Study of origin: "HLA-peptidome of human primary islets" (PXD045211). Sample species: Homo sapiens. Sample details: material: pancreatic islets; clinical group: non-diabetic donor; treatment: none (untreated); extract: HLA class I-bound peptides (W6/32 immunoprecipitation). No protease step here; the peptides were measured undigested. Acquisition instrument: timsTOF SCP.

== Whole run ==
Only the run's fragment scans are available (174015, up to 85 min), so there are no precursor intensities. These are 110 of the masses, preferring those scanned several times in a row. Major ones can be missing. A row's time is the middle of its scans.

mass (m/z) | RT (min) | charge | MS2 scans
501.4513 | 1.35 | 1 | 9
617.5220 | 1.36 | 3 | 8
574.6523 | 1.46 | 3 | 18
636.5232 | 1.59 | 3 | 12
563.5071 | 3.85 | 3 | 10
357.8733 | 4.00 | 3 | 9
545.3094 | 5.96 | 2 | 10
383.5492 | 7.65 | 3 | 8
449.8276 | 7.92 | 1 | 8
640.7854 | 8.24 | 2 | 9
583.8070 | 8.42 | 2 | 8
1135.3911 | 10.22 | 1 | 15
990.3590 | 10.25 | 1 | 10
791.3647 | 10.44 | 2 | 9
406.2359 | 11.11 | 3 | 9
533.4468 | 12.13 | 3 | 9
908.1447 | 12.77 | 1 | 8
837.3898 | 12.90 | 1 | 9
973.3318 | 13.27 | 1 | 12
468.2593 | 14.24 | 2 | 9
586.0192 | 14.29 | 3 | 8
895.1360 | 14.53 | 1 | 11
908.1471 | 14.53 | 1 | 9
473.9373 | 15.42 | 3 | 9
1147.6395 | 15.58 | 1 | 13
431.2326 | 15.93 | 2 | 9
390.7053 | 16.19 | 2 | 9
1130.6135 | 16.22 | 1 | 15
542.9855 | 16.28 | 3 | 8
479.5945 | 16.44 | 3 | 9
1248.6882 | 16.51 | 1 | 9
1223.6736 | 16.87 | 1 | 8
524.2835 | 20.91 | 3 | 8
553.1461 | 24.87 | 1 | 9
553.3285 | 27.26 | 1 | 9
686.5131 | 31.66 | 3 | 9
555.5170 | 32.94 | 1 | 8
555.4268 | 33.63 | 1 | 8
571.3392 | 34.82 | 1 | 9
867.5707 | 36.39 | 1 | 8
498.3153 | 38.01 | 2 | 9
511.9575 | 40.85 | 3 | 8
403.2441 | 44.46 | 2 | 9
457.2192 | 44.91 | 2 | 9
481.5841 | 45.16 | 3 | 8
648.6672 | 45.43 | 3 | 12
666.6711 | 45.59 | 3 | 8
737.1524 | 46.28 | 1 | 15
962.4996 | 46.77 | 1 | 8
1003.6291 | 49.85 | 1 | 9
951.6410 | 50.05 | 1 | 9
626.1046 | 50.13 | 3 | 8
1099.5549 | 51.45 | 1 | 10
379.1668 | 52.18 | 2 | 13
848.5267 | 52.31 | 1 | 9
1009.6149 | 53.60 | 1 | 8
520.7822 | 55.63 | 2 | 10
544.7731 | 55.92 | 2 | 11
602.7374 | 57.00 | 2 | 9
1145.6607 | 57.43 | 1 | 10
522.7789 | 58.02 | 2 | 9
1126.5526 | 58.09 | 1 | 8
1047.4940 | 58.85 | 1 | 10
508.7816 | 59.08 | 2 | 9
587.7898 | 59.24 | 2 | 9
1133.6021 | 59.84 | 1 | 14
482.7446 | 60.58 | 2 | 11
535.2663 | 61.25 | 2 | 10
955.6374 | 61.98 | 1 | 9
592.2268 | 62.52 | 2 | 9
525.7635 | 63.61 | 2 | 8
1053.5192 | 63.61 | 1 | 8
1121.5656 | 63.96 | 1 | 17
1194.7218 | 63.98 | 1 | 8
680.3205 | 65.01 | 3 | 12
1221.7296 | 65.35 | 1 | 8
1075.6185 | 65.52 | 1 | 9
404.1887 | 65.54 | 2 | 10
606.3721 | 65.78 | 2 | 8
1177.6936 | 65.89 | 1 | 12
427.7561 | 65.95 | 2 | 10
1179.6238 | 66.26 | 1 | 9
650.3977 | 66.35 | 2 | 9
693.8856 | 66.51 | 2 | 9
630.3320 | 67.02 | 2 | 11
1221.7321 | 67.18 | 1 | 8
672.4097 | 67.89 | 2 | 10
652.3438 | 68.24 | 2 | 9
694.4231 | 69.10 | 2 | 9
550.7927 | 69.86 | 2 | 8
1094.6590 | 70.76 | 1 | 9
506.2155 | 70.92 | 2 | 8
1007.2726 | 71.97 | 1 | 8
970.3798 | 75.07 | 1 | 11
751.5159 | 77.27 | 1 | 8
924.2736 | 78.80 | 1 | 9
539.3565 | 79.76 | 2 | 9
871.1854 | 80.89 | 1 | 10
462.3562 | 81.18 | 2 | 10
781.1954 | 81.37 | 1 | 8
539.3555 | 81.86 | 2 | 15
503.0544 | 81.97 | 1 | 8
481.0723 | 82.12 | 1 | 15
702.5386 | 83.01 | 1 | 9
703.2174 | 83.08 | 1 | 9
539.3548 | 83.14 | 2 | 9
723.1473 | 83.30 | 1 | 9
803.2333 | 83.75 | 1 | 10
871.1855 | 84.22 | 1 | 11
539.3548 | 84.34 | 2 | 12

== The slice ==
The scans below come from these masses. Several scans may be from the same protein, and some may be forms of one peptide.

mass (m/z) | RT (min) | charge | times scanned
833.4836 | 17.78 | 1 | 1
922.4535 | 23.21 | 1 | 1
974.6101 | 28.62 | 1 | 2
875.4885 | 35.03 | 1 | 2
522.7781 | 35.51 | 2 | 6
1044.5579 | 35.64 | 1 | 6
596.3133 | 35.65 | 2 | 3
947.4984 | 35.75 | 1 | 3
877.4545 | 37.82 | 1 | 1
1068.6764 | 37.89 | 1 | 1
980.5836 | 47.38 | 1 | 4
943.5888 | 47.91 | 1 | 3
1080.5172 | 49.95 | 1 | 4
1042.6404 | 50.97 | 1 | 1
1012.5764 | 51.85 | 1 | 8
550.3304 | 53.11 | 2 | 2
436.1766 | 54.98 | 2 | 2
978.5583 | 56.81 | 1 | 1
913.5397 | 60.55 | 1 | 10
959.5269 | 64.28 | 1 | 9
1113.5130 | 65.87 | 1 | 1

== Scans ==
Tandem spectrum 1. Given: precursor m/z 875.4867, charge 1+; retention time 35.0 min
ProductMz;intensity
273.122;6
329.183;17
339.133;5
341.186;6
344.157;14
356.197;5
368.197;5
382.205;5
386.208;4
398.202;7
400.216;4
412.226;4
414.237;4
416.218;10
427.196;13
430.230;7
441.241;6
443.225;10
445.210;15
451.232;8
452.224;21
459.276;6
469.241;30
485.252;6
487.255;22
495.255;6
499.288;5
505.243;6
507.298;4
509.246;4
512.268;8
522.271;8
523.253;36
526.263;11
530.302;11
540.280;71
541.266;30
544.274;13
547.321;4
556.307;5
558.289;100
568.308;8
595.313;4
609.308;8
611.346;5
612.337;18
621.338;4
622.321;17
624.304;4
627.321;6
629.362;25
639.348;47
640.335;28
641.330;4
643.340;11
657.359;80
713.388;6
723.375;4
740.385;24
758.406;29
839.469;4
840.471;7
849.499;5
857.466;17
Sequence: TLNSAAVTV
P(correct): 0.99
Also possible: -
Source protein: Nuclear receptor-binding protein (NRBP1, Q9UHY1)
What each peak is: 558.29 b6; 657.36 b7; 540.28 b6-18; 639.35 b7-18; 469.24 b5-18; 541.27 b6-17; 758.41 b8; 640.34 b7-17; 629.36 a7; 487.26 b5; 857.47 precursor-18; 329.18 b3; 344.16 internal NSAA; 530.30 a6; 643.34 y7-18; 416.22 b4; 398.20 b4-18; 273.12 internal NSA; 641.33 b7-17 13C; 386.21 internal LNSA

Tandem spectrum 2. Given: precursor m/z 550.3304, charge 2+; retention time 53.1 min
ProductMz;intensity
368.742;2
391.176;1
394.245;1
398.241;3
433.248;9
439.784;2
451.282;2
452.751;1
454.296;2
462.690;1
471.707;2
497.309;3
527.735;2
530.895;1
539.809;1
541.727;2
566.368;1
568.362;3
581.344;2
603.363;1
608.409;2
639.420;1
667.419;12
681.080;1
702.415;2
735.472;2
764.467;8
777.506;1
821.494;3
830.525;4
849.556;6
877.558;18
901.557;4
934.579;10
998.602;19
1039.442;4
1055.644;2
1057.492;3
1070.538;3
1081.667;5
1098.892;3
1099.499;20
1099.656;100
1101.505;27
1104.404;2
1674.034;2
Sequence: TPAKVGLPIGF
P(correct): 0.99
Also possible: -
Source protein: Ubiquitin-associated protein 1 (UBAP1, Q9NZ09)
What each peak is: 1099.66 precursor; 998.60 y10; 877.56 b9; 667.42 b7; 934.58 b10; 433.25 y4; 764.47 b8; 849.56 a9; 830.53 y8; 901.56 y9; 398.24 b4; 497.31 b5; 451.28 y9^2; 702.42 y7; 639.42 a7; 566.37 internal PAKVGL; 603.36 y6

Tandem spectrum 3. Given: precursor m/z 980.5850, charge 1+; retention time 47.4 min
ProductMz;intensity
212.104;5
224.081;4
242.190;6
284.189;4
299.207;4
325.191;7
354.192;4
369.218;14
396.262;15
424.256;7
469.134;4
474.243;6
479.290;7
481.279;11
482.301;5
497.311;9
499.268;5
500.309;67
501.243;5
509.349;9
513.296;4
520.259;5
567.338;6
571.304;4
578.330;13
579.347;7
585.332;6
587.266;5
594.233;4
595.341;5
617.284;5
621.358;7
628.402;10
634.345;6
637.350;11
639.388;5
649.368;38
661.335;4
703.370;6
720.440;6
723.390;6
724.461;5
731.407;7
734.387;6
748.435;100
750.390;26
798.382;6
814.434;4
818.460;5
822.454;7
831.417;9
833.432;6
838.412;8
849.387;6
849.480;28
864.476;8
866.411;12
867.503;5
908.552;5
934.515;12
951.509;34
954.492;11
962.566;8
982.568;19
Sequence: (-17.03)-QQIKPAVTI
P(correct): 0.99
Also possible: -
Source protein: COMM domain-containing protein 2 (COMMD2, Q86X83)
What each peak is: 748.44 b7; 500.31 y5; 649.37 b6; 849.48 b8; 396.26 internal KPAV; 369.22 internal PAVT; 578.33 b5; 481.28 b4; 628.40 y6; 962.57 precursor-18; 325.19 a3; 731.41 b7-17; 720.44 a7; 242.19 internal IK; 724.46 y7-17; 482.30 y5-18; 212.10 a2

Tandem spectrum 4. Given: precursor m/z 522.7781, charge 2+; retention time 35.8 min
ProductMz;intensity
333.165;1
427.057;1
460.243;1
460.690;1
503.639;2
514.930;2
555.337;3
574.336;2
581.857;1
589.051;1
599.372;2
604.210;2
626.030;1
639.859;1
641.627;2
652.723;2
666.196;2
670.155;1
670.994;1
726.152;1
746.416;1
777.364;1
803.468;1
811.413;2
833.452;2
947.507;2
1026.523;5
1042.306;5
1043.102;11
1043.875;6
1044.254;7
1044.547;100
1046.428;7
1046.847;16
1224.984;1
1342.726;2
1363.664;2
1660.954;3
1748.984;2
Sequence: PNSPKWTSK
P(correct): 0.90
Also possible: -
Source protein: Matrilysin (MMP7, P09237)
What each peak is: 1044.55 precursor; 833.45 y7; 811.41 b7; 947.51 y8; 746.42 y6

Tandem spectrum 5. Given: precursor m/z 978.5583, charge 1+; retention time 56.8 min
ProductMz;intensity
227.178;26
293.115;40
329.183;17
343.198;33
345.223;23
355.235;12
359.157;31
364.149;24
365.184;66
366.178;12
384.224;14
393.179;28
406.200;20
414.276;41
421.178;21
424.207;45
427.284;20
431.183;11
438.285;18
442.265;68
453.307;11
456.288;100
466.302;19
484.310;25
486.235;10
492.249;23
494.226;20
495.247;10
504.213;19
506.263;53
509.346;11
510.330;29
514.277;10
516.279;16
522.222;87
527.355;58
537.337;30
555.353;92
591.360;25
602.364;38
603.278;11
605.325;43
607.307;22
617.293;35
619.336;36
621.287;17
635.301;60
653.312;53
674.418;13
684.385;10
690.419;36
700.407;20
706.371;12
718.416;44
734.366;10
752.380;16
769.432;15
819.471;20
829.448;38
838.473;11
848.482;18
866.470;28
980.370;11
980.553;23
Sequence: LLVTGAYEI
P(correct): 0.99
Also possible: -
Source protein: Transmembrane emp24 domain-containing protein 10 (TMED10, P49755)
What each peak is: 555.35 b6; 635.30 y6-18; 527.36 a6; 653.31 y6; 424.21 y3; 718.42 b7; 829.45 b8-18; 690.42 a7; 537.34 b6-18; 393.18 internal TGAY; 227.18 b2; 484.31 b5; 364.15 internal AYE; 421.18 internal GAYE; 406.20 y3-18; 427.28 b4; 700.41 b7-18; 466.30 b5-18; 329.18 internal VTGA; 752.38 y7; 495.25 y4; 734.37 y7-18

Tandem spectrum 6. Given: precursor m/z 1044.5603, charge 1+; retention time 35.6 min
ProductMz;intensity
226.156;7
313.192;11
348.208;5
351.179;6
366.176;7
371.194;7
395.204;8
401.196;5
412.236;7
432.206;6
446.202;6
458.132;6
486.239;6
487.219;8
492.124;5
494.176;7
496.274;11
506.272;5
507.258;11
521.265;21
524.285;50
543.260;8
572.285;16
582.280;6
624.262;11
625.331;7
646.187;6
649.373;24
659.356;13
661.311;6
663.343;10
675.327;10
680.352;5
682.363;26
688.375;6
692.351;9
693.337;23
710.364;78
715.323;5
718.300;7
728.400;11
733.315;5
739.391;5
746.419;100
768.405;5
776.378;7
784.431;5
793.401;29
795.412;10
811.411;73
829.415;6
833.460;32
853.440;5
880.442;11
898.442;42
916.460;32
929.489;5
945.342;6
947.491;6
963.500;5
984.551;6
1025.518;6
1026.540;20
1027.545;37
The same neutral mass as scan 4, in a different charge state and at about the same time. Recurring here: that scan's b7, y6, y7 and y8.
Sequence: PNSPKWTSK
P(correct): 0.99
Also possible: -
Source protein: Matrilysin (MMP7, P09237)
What each peak is: 746.42 y6; 710.36 b6; 811.41 b7; 524.29 b5; 898.44 b8; 833.46 y7; 793.40 b7-18; 682.36 a6; 649.37 y5; 693.34 b6-17; 521.27 y4; 1026.54 precursor-18; 728.40 y6-18; 880.44 b8-18; 313.19 internal SPK; 507.26 b5-17; 692.35 b6-18; 412.24 internal PKW; 226.16 internal PK; 947.49 y8; 506.27 b5-18; 929.49 y8-18

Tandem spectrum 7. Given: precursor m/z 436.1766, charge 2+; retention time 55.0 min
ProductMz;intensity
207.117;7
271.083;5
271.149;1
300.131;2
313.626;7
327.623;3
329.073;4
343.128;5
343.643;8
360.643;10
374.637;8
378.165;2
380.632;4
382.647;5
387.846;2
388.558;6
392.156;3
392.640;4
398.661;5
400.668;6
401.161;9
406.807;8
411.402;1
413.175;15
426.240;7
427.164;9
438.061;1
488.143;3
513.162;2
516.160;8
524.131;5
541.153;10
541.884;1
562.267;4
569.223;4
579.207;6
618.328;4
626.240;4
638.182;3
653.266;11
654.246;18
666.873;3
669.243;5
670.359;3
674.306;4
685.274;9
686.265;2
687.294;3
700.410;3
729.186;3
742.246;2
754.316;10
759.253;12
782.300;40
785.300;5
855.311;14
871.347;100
Sequence: none found

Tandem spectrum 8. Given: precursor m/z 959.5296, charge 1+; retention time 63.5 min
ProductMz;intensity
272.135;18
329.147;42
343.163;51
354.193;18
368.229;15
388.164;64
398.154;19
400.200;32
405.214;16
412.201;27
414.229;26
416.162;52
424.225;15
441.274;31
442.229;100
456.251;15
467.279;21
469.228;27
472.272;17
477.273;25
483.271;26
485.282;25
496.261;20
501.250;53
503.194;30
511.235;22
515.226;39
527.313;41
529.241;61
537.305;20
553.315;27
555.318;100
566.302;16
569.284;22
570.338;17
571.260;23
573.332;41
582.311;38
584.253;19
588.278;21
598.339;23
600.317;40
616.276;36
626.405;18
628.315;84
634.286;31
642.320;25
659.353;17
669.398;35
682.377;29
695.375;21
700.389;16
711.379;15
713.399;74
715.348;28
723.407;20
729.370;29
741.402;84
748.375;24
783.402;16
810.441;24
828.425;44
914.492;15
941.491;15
Sequence: VIIDGGWSL
P(correct): 0.99
Also possible: -
Source protein: Dehydrogenase/reductase SDR family member 6 (BDH2, Q9BUT1)
What each peak is: 555.32 b6; 741.40 b7; 713.40 a7; 388.16 internal GGWS; 501.25 y5-18; 416.16 internal DGGW; 343.16 internal IDGG; 828.43 b8; 616.28 y6-18; 634.29 y6; 441.27 b4; 729.37 y7-18; 537.31 b6-18; 405.21 y3

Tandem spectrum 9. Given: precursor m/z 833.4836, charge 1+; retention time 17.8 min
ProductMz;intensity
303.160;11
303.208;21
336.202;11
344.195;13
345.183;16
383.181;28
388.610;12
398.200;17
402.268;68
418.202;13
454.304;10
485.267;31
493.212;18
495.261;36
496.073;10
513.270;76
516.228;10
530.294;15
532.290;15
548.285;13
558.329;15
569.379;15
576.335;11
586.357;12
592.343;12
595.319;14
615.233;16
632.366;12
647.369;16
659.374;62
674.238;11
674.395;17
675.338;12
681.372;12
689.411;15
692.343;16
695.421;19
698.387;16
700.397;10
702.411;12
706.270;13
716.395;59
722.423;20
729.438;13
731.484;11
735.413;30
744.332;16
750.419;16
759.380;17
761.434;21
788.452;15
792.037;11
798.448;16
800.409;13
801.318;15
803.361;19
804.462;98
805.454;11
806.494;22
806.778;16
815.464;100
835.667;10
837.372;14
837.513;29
Sequence: SVASSVKGV
P(correct): 0.99
Also possible: -
Source protein: Dehydrogenase/reductase SDR family member 6 (BDH2, Q9BUT1)
What each peak is: 815.46 precursor-18; 513.27 b6-18; 402.27 y4; 659.37 b7; 716.40 b8; 303.21 y3; 698.39 b8-18; 647.37 y7; 345.18 b4; 558.33 y6-18; 729.44 y8-17; 576.34 y6

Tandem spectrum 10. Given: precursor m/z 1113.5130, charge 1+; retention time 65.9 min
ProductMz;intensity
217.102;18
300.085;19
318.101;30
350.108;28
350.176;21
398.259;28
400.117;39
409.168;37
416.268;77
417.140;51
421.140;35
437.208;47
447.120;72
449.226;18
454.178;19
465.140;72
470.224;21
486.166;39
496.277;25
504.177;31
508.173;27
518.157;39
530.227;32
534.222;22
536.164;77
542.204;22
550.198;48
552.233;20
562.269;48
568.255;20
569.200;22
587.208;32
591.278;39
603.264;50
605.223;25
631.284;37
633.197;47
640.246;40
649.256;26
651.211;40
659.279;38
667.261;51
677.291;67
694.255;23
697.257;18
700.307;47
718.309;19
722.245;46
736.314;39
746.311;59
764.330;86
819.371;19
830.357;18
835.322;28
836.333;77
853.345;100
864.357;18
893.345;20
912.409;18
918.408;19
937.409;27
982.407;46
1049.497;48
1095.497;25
Sequence: FLWDDSM(+15.99)AL
P(correct): 0.99
Also possible: -
Source protein: Echinoderm microtubule-associated protein-like 2 (EML2, O95834)
What each peak is: 853.35 y7; 764.33 b6; 677.29 b5; 746.31 b6-18; 417.14 internal WDD; 667.26 y6; 603.26 y6-64; 1049.50 precursor-64; 562.27 b4; 437.21 y4; 982.41 b8; 659.28 b5-18; 421.14 internal DSM(+15.99)A; 530.23 internal LWDD; 504.18 internal WDDS; 835.32 y7-18; 350.11 internal DSM(+15.99); 649.26 y6-18; 1095.50 precursor-18; 534.22 y5-18; 350.18 y3; 552.23 y5; 893.35 b7-18; 918.41 b8-64

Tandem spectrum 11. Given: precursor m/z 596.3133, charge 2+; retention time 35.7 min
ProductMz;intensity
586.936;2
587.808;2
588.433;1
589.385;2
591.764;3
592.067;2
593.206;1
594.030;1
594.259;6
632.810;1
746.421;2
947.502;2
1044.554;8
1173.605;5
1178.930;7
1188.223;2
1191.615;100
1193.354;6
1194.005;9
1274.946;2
Sequence: FPNSPKWTSK
P(correct): 0.90
Also possible: -
Source protein: Matrilysin (MMP7, P09237)
What each peak is: 1191.62 precursor; 1044.55 y9; 947.50 y8; 746.42 y6; 587.81 precursor-17^2

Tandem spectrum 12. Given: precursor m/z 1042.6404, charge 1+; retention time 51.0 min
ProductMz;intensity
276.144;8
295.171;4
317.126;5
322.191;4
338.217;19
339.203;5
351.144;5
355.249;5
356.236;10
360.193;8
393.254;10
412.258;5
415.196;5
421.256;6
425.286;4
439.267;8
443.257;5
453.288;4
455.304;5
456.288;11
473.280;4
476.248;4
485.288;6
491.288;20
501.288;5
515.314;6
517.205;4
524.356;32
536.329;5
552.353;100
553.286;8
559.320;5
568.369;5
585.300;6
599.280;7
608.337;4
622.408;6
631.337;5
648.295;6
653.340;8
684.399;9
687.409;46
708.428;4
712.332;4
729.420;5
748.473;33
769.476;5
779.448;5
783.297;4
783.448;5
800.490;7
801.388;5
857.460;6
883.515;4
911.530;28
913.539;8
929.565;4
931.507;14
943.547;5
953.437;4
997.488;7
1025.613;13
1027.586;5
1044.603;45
Sequence: KNLPVPVYL
P(correct): 0.99
Also possible: -
Source protein: C-Jun-amino-terminal kinase-interacting protein 4 (SPAG9, O60271)
What each peak is: 552.35 b5; 687.41 y6; 748.47 b7; 524.36 a5; 911.53 b8; 491.29 y4; 1025.61 precursor-17; 356.24 b3; 393.25 internal PVPV; 360.19 internal PVY; 800.49 y7; 425.29 a4; 473.28 y4-18; 453.29 b4; 295.17 y2

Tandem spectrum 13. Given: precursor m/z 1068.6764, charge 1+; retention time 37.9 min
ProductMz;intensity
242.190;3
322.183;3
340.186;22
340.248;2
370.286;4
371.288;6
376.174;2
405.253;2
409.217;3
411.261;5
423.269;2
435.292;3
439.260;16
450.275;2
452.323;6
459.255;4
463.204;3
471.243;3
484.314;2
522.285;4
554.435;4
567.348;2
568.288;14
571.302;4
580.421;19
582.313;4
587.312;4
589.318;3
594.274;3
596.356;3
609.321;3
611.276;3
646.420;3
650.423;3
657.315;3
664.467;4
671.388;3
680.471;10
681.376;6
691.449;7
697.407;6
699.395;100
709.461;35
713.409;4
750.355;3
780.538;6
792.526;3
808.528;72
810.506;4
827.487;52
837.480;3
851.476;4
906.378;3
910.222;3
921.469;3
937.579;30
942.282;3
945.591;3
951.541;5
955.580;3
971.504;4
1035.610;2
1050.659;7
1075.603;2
Sequence: KLKPLEVEL
P(correct): 0.99
Also possible: -
Source protein: Transmembrane emp24 domain-containing protein 10 (TMED10, P49755)
What each peak is: 699.40 y6; 808.53 b7; 827.49 y7; 709.46 b6; 937.58 b8; 340.19 internal PLE; 580.42 b5; 439.26 internal PLEV; 1050.66 precursor-18; 691.45 b6-18; 681.38 y6-18; 452.32 internal LKPL; 780.54 a7; 370.29 b3; 242.19 b2; 322.18 internal PLE-18; 471.24 y4-18

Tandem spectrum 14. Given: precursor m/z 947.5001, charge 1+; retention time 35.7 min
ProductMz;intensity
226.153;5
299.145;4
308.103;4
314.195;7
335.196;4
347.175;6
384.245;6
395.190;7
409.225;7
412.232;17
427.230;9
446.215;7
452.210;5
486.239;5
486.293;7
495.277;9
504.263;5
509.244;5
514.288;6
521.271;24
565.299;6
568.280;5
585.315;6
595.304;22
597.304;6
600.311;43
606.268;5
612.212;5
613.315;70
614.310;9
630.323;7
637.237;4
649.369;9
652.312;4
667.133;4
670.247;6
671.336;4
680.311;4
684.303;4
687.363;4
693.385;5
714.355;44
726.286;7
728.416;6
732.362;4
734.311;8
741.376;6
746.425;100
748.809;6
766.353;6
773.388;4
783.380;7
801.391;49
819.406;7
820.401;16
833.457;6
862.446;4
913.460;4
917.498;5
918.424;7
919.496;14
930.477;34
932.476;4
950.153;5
Relative to scan 4, the neutral mass is about 97.05 Da lighter. The peaks in common include scan 4's y6 and y7. Shifted by that mass: scan 4's b7 to 714.36 (b6 here).
Sequence: NSPKWTSK
P(correct): 0.99
Also possible: -
Source protein: Matrilysin (MMP7, P09237)
What each peak is: 746.43 y6; 613.32 b5; 801.39 b7; 714.36 b6; 600.31 internal PKWTS; 930.48 precursor-17; 521.27 y4; 595.30 b5-18; 412.23 internal PKW; 614.31 b5 13C; 649.37 y5; 427.23 b4; 409.23 b4-18; 783.38 b7-18; 585.32 a5; 728.42 y6-18; 833.46 y7; 504.26 y4-17; 226.15 internal PK; 335.20 y3; 299.15 b3; 773.39 a7

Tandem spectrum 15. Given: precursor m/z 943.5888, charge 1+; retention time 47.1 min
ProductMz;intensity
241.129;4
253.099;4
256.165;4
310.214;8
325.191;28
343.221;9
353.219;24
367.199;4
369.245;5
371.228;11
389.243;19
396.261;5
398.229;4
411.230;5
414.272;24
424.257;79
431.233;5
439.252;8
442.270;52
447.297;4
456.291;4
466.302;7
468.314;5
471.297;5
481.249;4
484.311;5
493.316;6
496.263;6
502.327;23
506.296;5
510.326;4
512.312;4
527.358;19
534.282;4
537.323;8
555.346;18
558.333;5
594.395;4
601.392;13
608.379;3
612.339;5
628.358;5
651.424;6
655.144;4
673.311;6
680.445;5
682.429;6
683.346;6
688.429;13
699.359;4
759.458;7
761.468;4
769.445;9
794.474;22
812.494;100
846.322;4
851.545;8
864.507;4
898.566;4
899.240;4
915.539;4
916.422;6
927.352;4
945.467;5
Sequence: ALASVIKEL
P(correct): 0.99
Also possible: -
Source protein: Intraflagellar transport protein 81 homolog (IFT81, Q8WYA0)
What each peak is: 812.49 b8; 424.26 b5-18; 442.27 b5; 325.19 b4-18; 414.27 a5; 502.33 y4; 794.47 b8-18; 527.36 a6; 389.24 y3; 555.35 b6; 601.39 y5; 688.43 y6; 371.23 y3-18; 759.46 y7; 484.31 y4-18; 256.17 b3

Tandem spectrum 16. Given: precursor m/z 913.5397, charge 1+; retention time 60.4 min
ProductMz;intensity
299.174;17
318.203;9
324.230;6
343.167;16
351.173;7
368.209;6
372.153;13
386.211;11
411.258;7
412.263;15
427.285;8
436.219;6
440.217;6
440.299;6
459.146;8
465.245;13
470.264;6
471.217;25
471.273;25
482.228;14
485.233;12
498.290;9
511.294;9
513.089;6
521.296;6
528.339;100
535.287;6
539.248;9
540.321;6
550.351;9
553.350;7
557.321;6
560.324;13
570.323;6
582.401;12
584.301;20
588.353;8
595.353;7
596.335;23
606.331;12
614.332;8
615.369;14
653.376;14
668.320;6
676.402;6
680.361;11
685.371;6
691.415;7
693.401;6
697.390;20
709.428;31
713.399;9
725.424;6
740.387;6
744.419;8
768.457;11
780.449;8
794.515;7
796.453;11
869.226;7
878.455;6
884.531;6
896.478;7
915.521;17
Sequence: NLASPLLSV
P(correct): 0.99
Also possible: -
Source protein: Propionyl-CoA carboxylase alpha chain, mitochondrial (PCCA, P05165)
What each peak is: 528.34 y5; 709.43 b7; 596.34 b6; 299.17 b3; 615.37 y6; 465.25 b5-18; 768.46 a8; 796.45 b8; 386.21 b4; 318.20 y3; 691.42 b7-18; 411.26 internal SPLL; 324.23 internal PLL

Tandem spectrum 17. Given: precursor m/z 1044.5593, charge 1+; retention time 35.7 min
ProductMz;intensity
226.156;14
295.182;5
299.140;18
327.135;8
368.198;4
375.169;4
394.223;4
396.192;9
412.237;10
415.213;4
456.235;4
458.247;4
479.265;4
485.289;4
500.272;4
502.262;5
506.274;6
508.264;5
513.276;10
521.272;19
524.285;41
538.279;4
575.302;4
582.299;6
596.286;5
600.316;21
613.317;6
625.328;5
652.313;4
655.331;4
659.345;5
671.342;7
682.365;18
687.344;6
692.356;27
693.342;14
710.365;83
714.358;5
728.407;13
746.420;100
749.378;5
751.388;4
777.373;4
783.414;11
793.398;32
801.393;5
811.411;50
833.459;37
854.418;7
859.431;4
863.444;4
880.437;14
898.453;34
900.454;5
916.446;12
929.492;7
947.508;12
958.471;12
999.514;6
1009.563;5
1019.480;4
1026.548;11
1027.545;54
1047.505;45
Same precursor as scan 6 and at about the same time. Recurring here: that scan's b5, b6, b7, b8, y4, y6, y7 and y8.
Sequence: PNSPKWTSK
P(correct): 0.99
Also possible: -
Source protein: Matrilysin (MMP7, P09237)
What each peak is: 746.42 y6; 710.37 b6; 1027.55 precursor-17; 811.41 b7; 524.29 b5; 833.46 y7; 898.45 b8; 793.40 b7-18; 692.36 b6-18; 600.32 internal PKWTS; 521.27 y4; 299.14 b3; 682.37 a6; 693.34 b6-17; 226.16 internal PK; 880.44 b8-18; 728.41 y6-18; 947.51 y8; 1026.55 precursor-18; 783.41 a7; 412.24 internal PKW; 396.19 b4; 929.49 y8-18; 506.27 b5-18; 375.17 internal WTS; 368.20 a4

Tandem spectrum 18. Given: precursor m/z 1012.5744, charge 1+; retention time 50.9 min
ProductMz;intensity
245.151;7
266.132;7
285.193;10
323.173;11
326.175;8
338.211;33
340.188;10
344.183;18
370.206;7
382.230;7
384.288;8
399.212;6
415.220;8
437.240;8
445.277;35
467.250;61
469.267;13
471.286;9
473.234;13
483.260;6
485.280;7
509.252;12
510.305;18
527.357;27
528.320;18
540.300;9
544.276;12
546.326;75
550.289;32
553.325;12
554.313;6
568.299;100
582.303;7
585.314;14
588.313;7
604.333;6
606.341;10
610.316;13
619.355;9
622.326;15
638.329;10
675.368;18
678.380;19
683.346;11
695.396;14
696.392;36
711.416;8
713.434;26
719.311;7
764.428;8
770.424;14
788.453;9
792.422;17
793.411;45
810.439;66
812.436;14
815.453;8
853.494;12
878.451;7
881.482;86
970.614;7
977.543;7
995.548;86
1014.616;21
Sequence: (-17.03)-QLLETKNAL
P(correct): 0.99
Also possible: -
Source protein: C-Jun-amino-terminal kinase-interacting protein 4 (SPAG9, O60271) (or a close relative)
What each peak is: 568.30 b5; 881.48 b8; 995.55 precursor-17; 546.33 y5; 810.44 b7; 467.25 b4; 793.41 b7-17; 696.39 b6; 445.28 y4; 338.21 b3; 550.29 b5-18; 678.38 b6-18; 675.37 y6; 344.18 internal LET; 528.32 y5-18; 792.42 b7-18; 473.23 internal ETKN; 540.30 a5; 788.45 y7; 326.18 internal LET-18

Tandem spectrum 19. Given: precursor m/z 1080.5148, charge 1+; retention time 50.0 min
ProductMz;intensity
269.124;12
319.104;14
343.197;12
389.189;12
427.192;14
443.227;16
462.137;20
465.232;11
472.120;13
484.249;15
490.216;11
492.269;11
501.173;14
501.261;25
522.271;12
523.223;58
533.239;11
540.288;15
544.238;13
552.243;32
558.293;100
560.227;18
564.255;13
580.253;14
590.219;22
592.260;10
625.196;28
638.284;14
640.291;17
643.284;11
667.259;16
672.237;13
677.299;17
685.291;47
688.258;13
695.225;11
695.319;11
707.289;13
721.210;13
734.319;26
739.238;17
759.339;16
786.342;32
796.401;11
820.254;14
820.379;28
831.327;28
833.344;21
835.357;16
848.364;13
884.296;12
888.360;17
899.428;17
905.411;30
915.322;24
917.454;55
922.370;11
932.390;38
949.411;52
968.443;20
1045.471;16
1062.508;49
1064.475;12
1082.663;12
Sequence: YPFDGPGNTL
P(correct): 0.99
Also possible: -
Source protein: Matrilysin (MMP7, P09237)
What each peak is: 558.29 y6; 523.22 b4; 917.45 y9; 949.41 b9; 1062.51 precursor-18; 932.39 b9-17; 820.38 a8; 734.32 b7; 677.30 b6; 899.43 y9-18; 484.25 y5-17; 540.29 y6-18; 848.36 b8; 269.12 internal PGN

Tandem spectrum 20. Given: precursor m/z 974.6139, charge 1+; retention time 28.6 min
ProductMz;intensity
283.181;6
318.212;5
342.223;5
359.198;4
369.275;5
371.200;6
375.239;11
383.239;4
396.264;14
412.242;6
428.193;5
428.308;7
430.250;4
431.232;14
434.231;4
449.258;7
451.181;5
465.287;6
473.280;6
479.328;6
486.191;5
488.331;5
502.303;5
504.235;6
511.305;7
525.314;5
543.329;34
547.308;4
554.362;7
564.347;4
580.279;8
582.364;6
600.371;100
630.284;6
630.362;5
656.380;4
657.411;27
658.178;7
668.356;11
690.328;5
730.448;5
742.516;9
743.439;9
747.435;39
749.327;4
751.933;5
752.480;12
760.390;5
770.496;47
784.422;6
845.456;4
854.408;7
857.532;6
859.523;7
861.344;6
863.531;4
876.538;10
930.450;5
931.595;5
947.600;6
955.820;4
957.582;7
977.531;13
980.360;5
Sequence: KVFPGKISV
P(correct): 0.98
Also possible: -
Source protein: Mucin-13 (MUC13, Q9H3R2)
What each peak is: 600.37 y6; 770.50 b7; 747.44 y7; 657.41 b6; 396.26 internal PGKI; 752.48 b7-18; 375.24 b3; 511.31 b5-18; 957.58 precursor-17; 857.53 b8; 582.36 y6-18; 283.18 internal PGK; 318.21 y3; 430.25 internal FPGK

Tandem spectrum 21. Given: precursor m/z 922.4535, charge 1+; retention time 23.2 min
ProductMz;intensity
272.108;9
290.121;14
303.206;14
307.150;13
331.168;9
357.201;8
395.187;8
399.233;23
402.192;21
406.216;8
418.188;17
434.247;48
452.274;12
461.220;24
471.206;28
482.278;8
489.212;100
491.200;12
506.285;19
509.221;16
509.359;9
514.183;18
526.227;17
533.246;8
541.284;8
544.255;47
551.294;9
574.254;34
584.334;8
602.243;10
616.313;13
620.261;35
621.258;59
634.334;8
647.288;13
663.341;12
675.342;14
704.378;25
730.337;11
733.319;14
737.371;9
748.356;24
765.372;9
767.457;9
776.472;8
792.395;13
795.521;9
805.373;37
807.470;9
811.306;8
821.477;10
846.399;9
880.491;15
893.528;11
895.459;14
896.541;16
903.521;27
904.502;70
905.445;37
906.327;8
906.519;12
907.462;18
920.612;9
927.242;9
Sequence: SMAQAMKGV
P(correct): 0.99
Also possible: -
Source protein: Charged multivesicular body protein 2a (CHMP2A, O43633)
What each peak is: 489.21 b5; 434.25 y4; 905.45 precursor-17; 805.37 b8; 620.26 b6; 471.21 b5-18; 704.38 y7; 748.36 b7; 461.22 a5; 418.19 b4; 290.12 b3; 303.21 y3; 616.31 y6-17; 730.34 b7-18; 602.24 b6-18

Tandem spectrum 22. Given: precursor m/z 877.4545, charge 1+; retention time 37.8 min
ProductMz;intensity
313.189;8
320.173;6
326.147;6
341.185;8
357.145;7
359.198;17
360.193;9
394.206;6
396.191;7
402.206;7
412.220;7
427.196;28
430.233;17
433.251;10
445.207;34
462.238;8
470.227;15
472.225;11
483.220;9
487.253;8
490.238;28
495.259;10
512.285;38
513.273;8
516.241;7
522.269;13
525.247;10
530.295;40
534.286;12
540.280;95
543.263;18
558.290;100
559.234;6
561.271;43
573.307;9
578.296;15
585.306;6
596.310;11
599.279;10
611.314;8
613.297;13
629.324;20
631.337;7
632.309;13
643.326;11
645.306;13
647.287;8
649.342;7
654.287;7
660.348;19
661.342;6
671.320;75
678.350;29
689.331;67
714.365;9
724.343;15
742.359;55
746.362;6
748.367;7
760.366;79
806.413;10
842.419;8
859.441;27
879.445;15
Sequence: AQSGTIMAV
P(correct): 0.99
Also possible: -
Source protein: Dual specificity mitogen-activated protein kinase kinase 3 (MAP2K3, P46734)
What each peak is: 558.29 b6; 540.28 b6-18; 760.37 b8; 671.32 b7-18; 689.33 b7; 742.36 b8-18; 530.30 a6; 445.21 b5; 678.35 y7; 427.20 b5-18; 859.44 precursor-18; 660.35 y7-18; 359.20 internal SGTI; 534.29 y5; 806.41 y8; 433.25 y4; 573.31 y6-18; 326.15 b4-18; 661.34 a7

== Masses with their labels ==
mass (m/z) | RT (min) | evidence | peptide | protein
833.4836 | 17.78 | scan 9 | SVASSVKGV | BDH2
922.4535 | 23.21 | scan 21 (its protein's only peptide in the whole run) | SMAQAMKGV | CHMP2A (rests on one peptide)
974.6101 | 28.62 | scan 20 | KVFPGKISV | MUC13
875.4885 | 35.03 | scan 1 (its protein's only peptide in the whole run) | TLNSAAVTV | NRBP1 (rests on one peptide)
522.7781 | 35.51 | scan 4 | PNSPKWTSK | MMP7
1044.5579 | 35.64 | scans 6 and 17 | PNSPKWTSK | MMP7
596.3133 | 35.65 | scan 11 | FPNSPKWTSK | MMP7
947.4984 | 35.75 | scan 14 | NSPKWTSK | MMP7
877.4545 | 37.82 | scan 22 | AQSGTIMAV | MAP2K3
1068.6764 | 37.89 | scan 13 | KLKPLEVEL | TMED10
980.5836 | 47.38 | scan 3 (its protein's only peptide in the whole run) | (-17.03)-QQIKPAVTI | COMMD2 (rests on one peptide)
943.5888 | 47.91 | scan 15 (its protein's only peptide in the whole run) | ALASVIKEL | IFT81 (rests on one peptide)
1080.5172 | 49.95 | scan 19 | YPFDGPGNTL | MMP7
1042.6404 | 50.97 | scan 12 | KNLPVPVYL | SPAG9
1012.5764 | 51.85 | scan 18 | (-17.03)-QLLETKNAL | SPAG9 (or a close relative)
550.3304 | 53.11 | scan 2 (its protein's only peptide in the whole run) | TPAKVGLPIGF | UBAP1 (rests on one peptide)
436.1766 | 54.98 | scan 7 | unlabelled | -
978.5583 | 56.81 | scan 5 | LLVTGAYEI | TMED10
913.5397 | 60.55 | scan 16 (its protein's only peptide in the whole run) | NLASPLLSV | PCCA (rests on one peptide)
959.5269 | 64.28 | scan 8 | VIIDGGWSL | BDH2
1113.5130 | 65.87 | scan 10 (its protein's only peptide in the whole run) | FLWDDSM(+15.99)AL | EML2 (rests on one peptide)

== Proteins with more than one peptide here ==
- Scans 4, 6, 11, 14, 17 and 19: 4 peptides of Matrilysin (MMP7, P09237). These scans cover residues 98-107 and 167-176 of its 267 residues.
- Scans 5 and 13: 2 peptides of Transmembrane emp24 domain-containing protein 10 (TMED10, P49755). These scans cover residues 52-60 and 143-151 of its 219 residues.
- Scans 8 and 9: 2 peptides of Dehydrogenase/reductase SDR family member 6 (BDH2, Q9BUT1). These scans cover residues 133-141 and 237-245 of its 245 residues.
- Scans 12 and 18: 2 peptides of C-Jun-amino-terminal kinase-interacting protein 4 (SPAG9, O60271). These scans cover residues 419-427 and 667-675 of its 1321 residues. 1 of the peptides could also come from a close relative.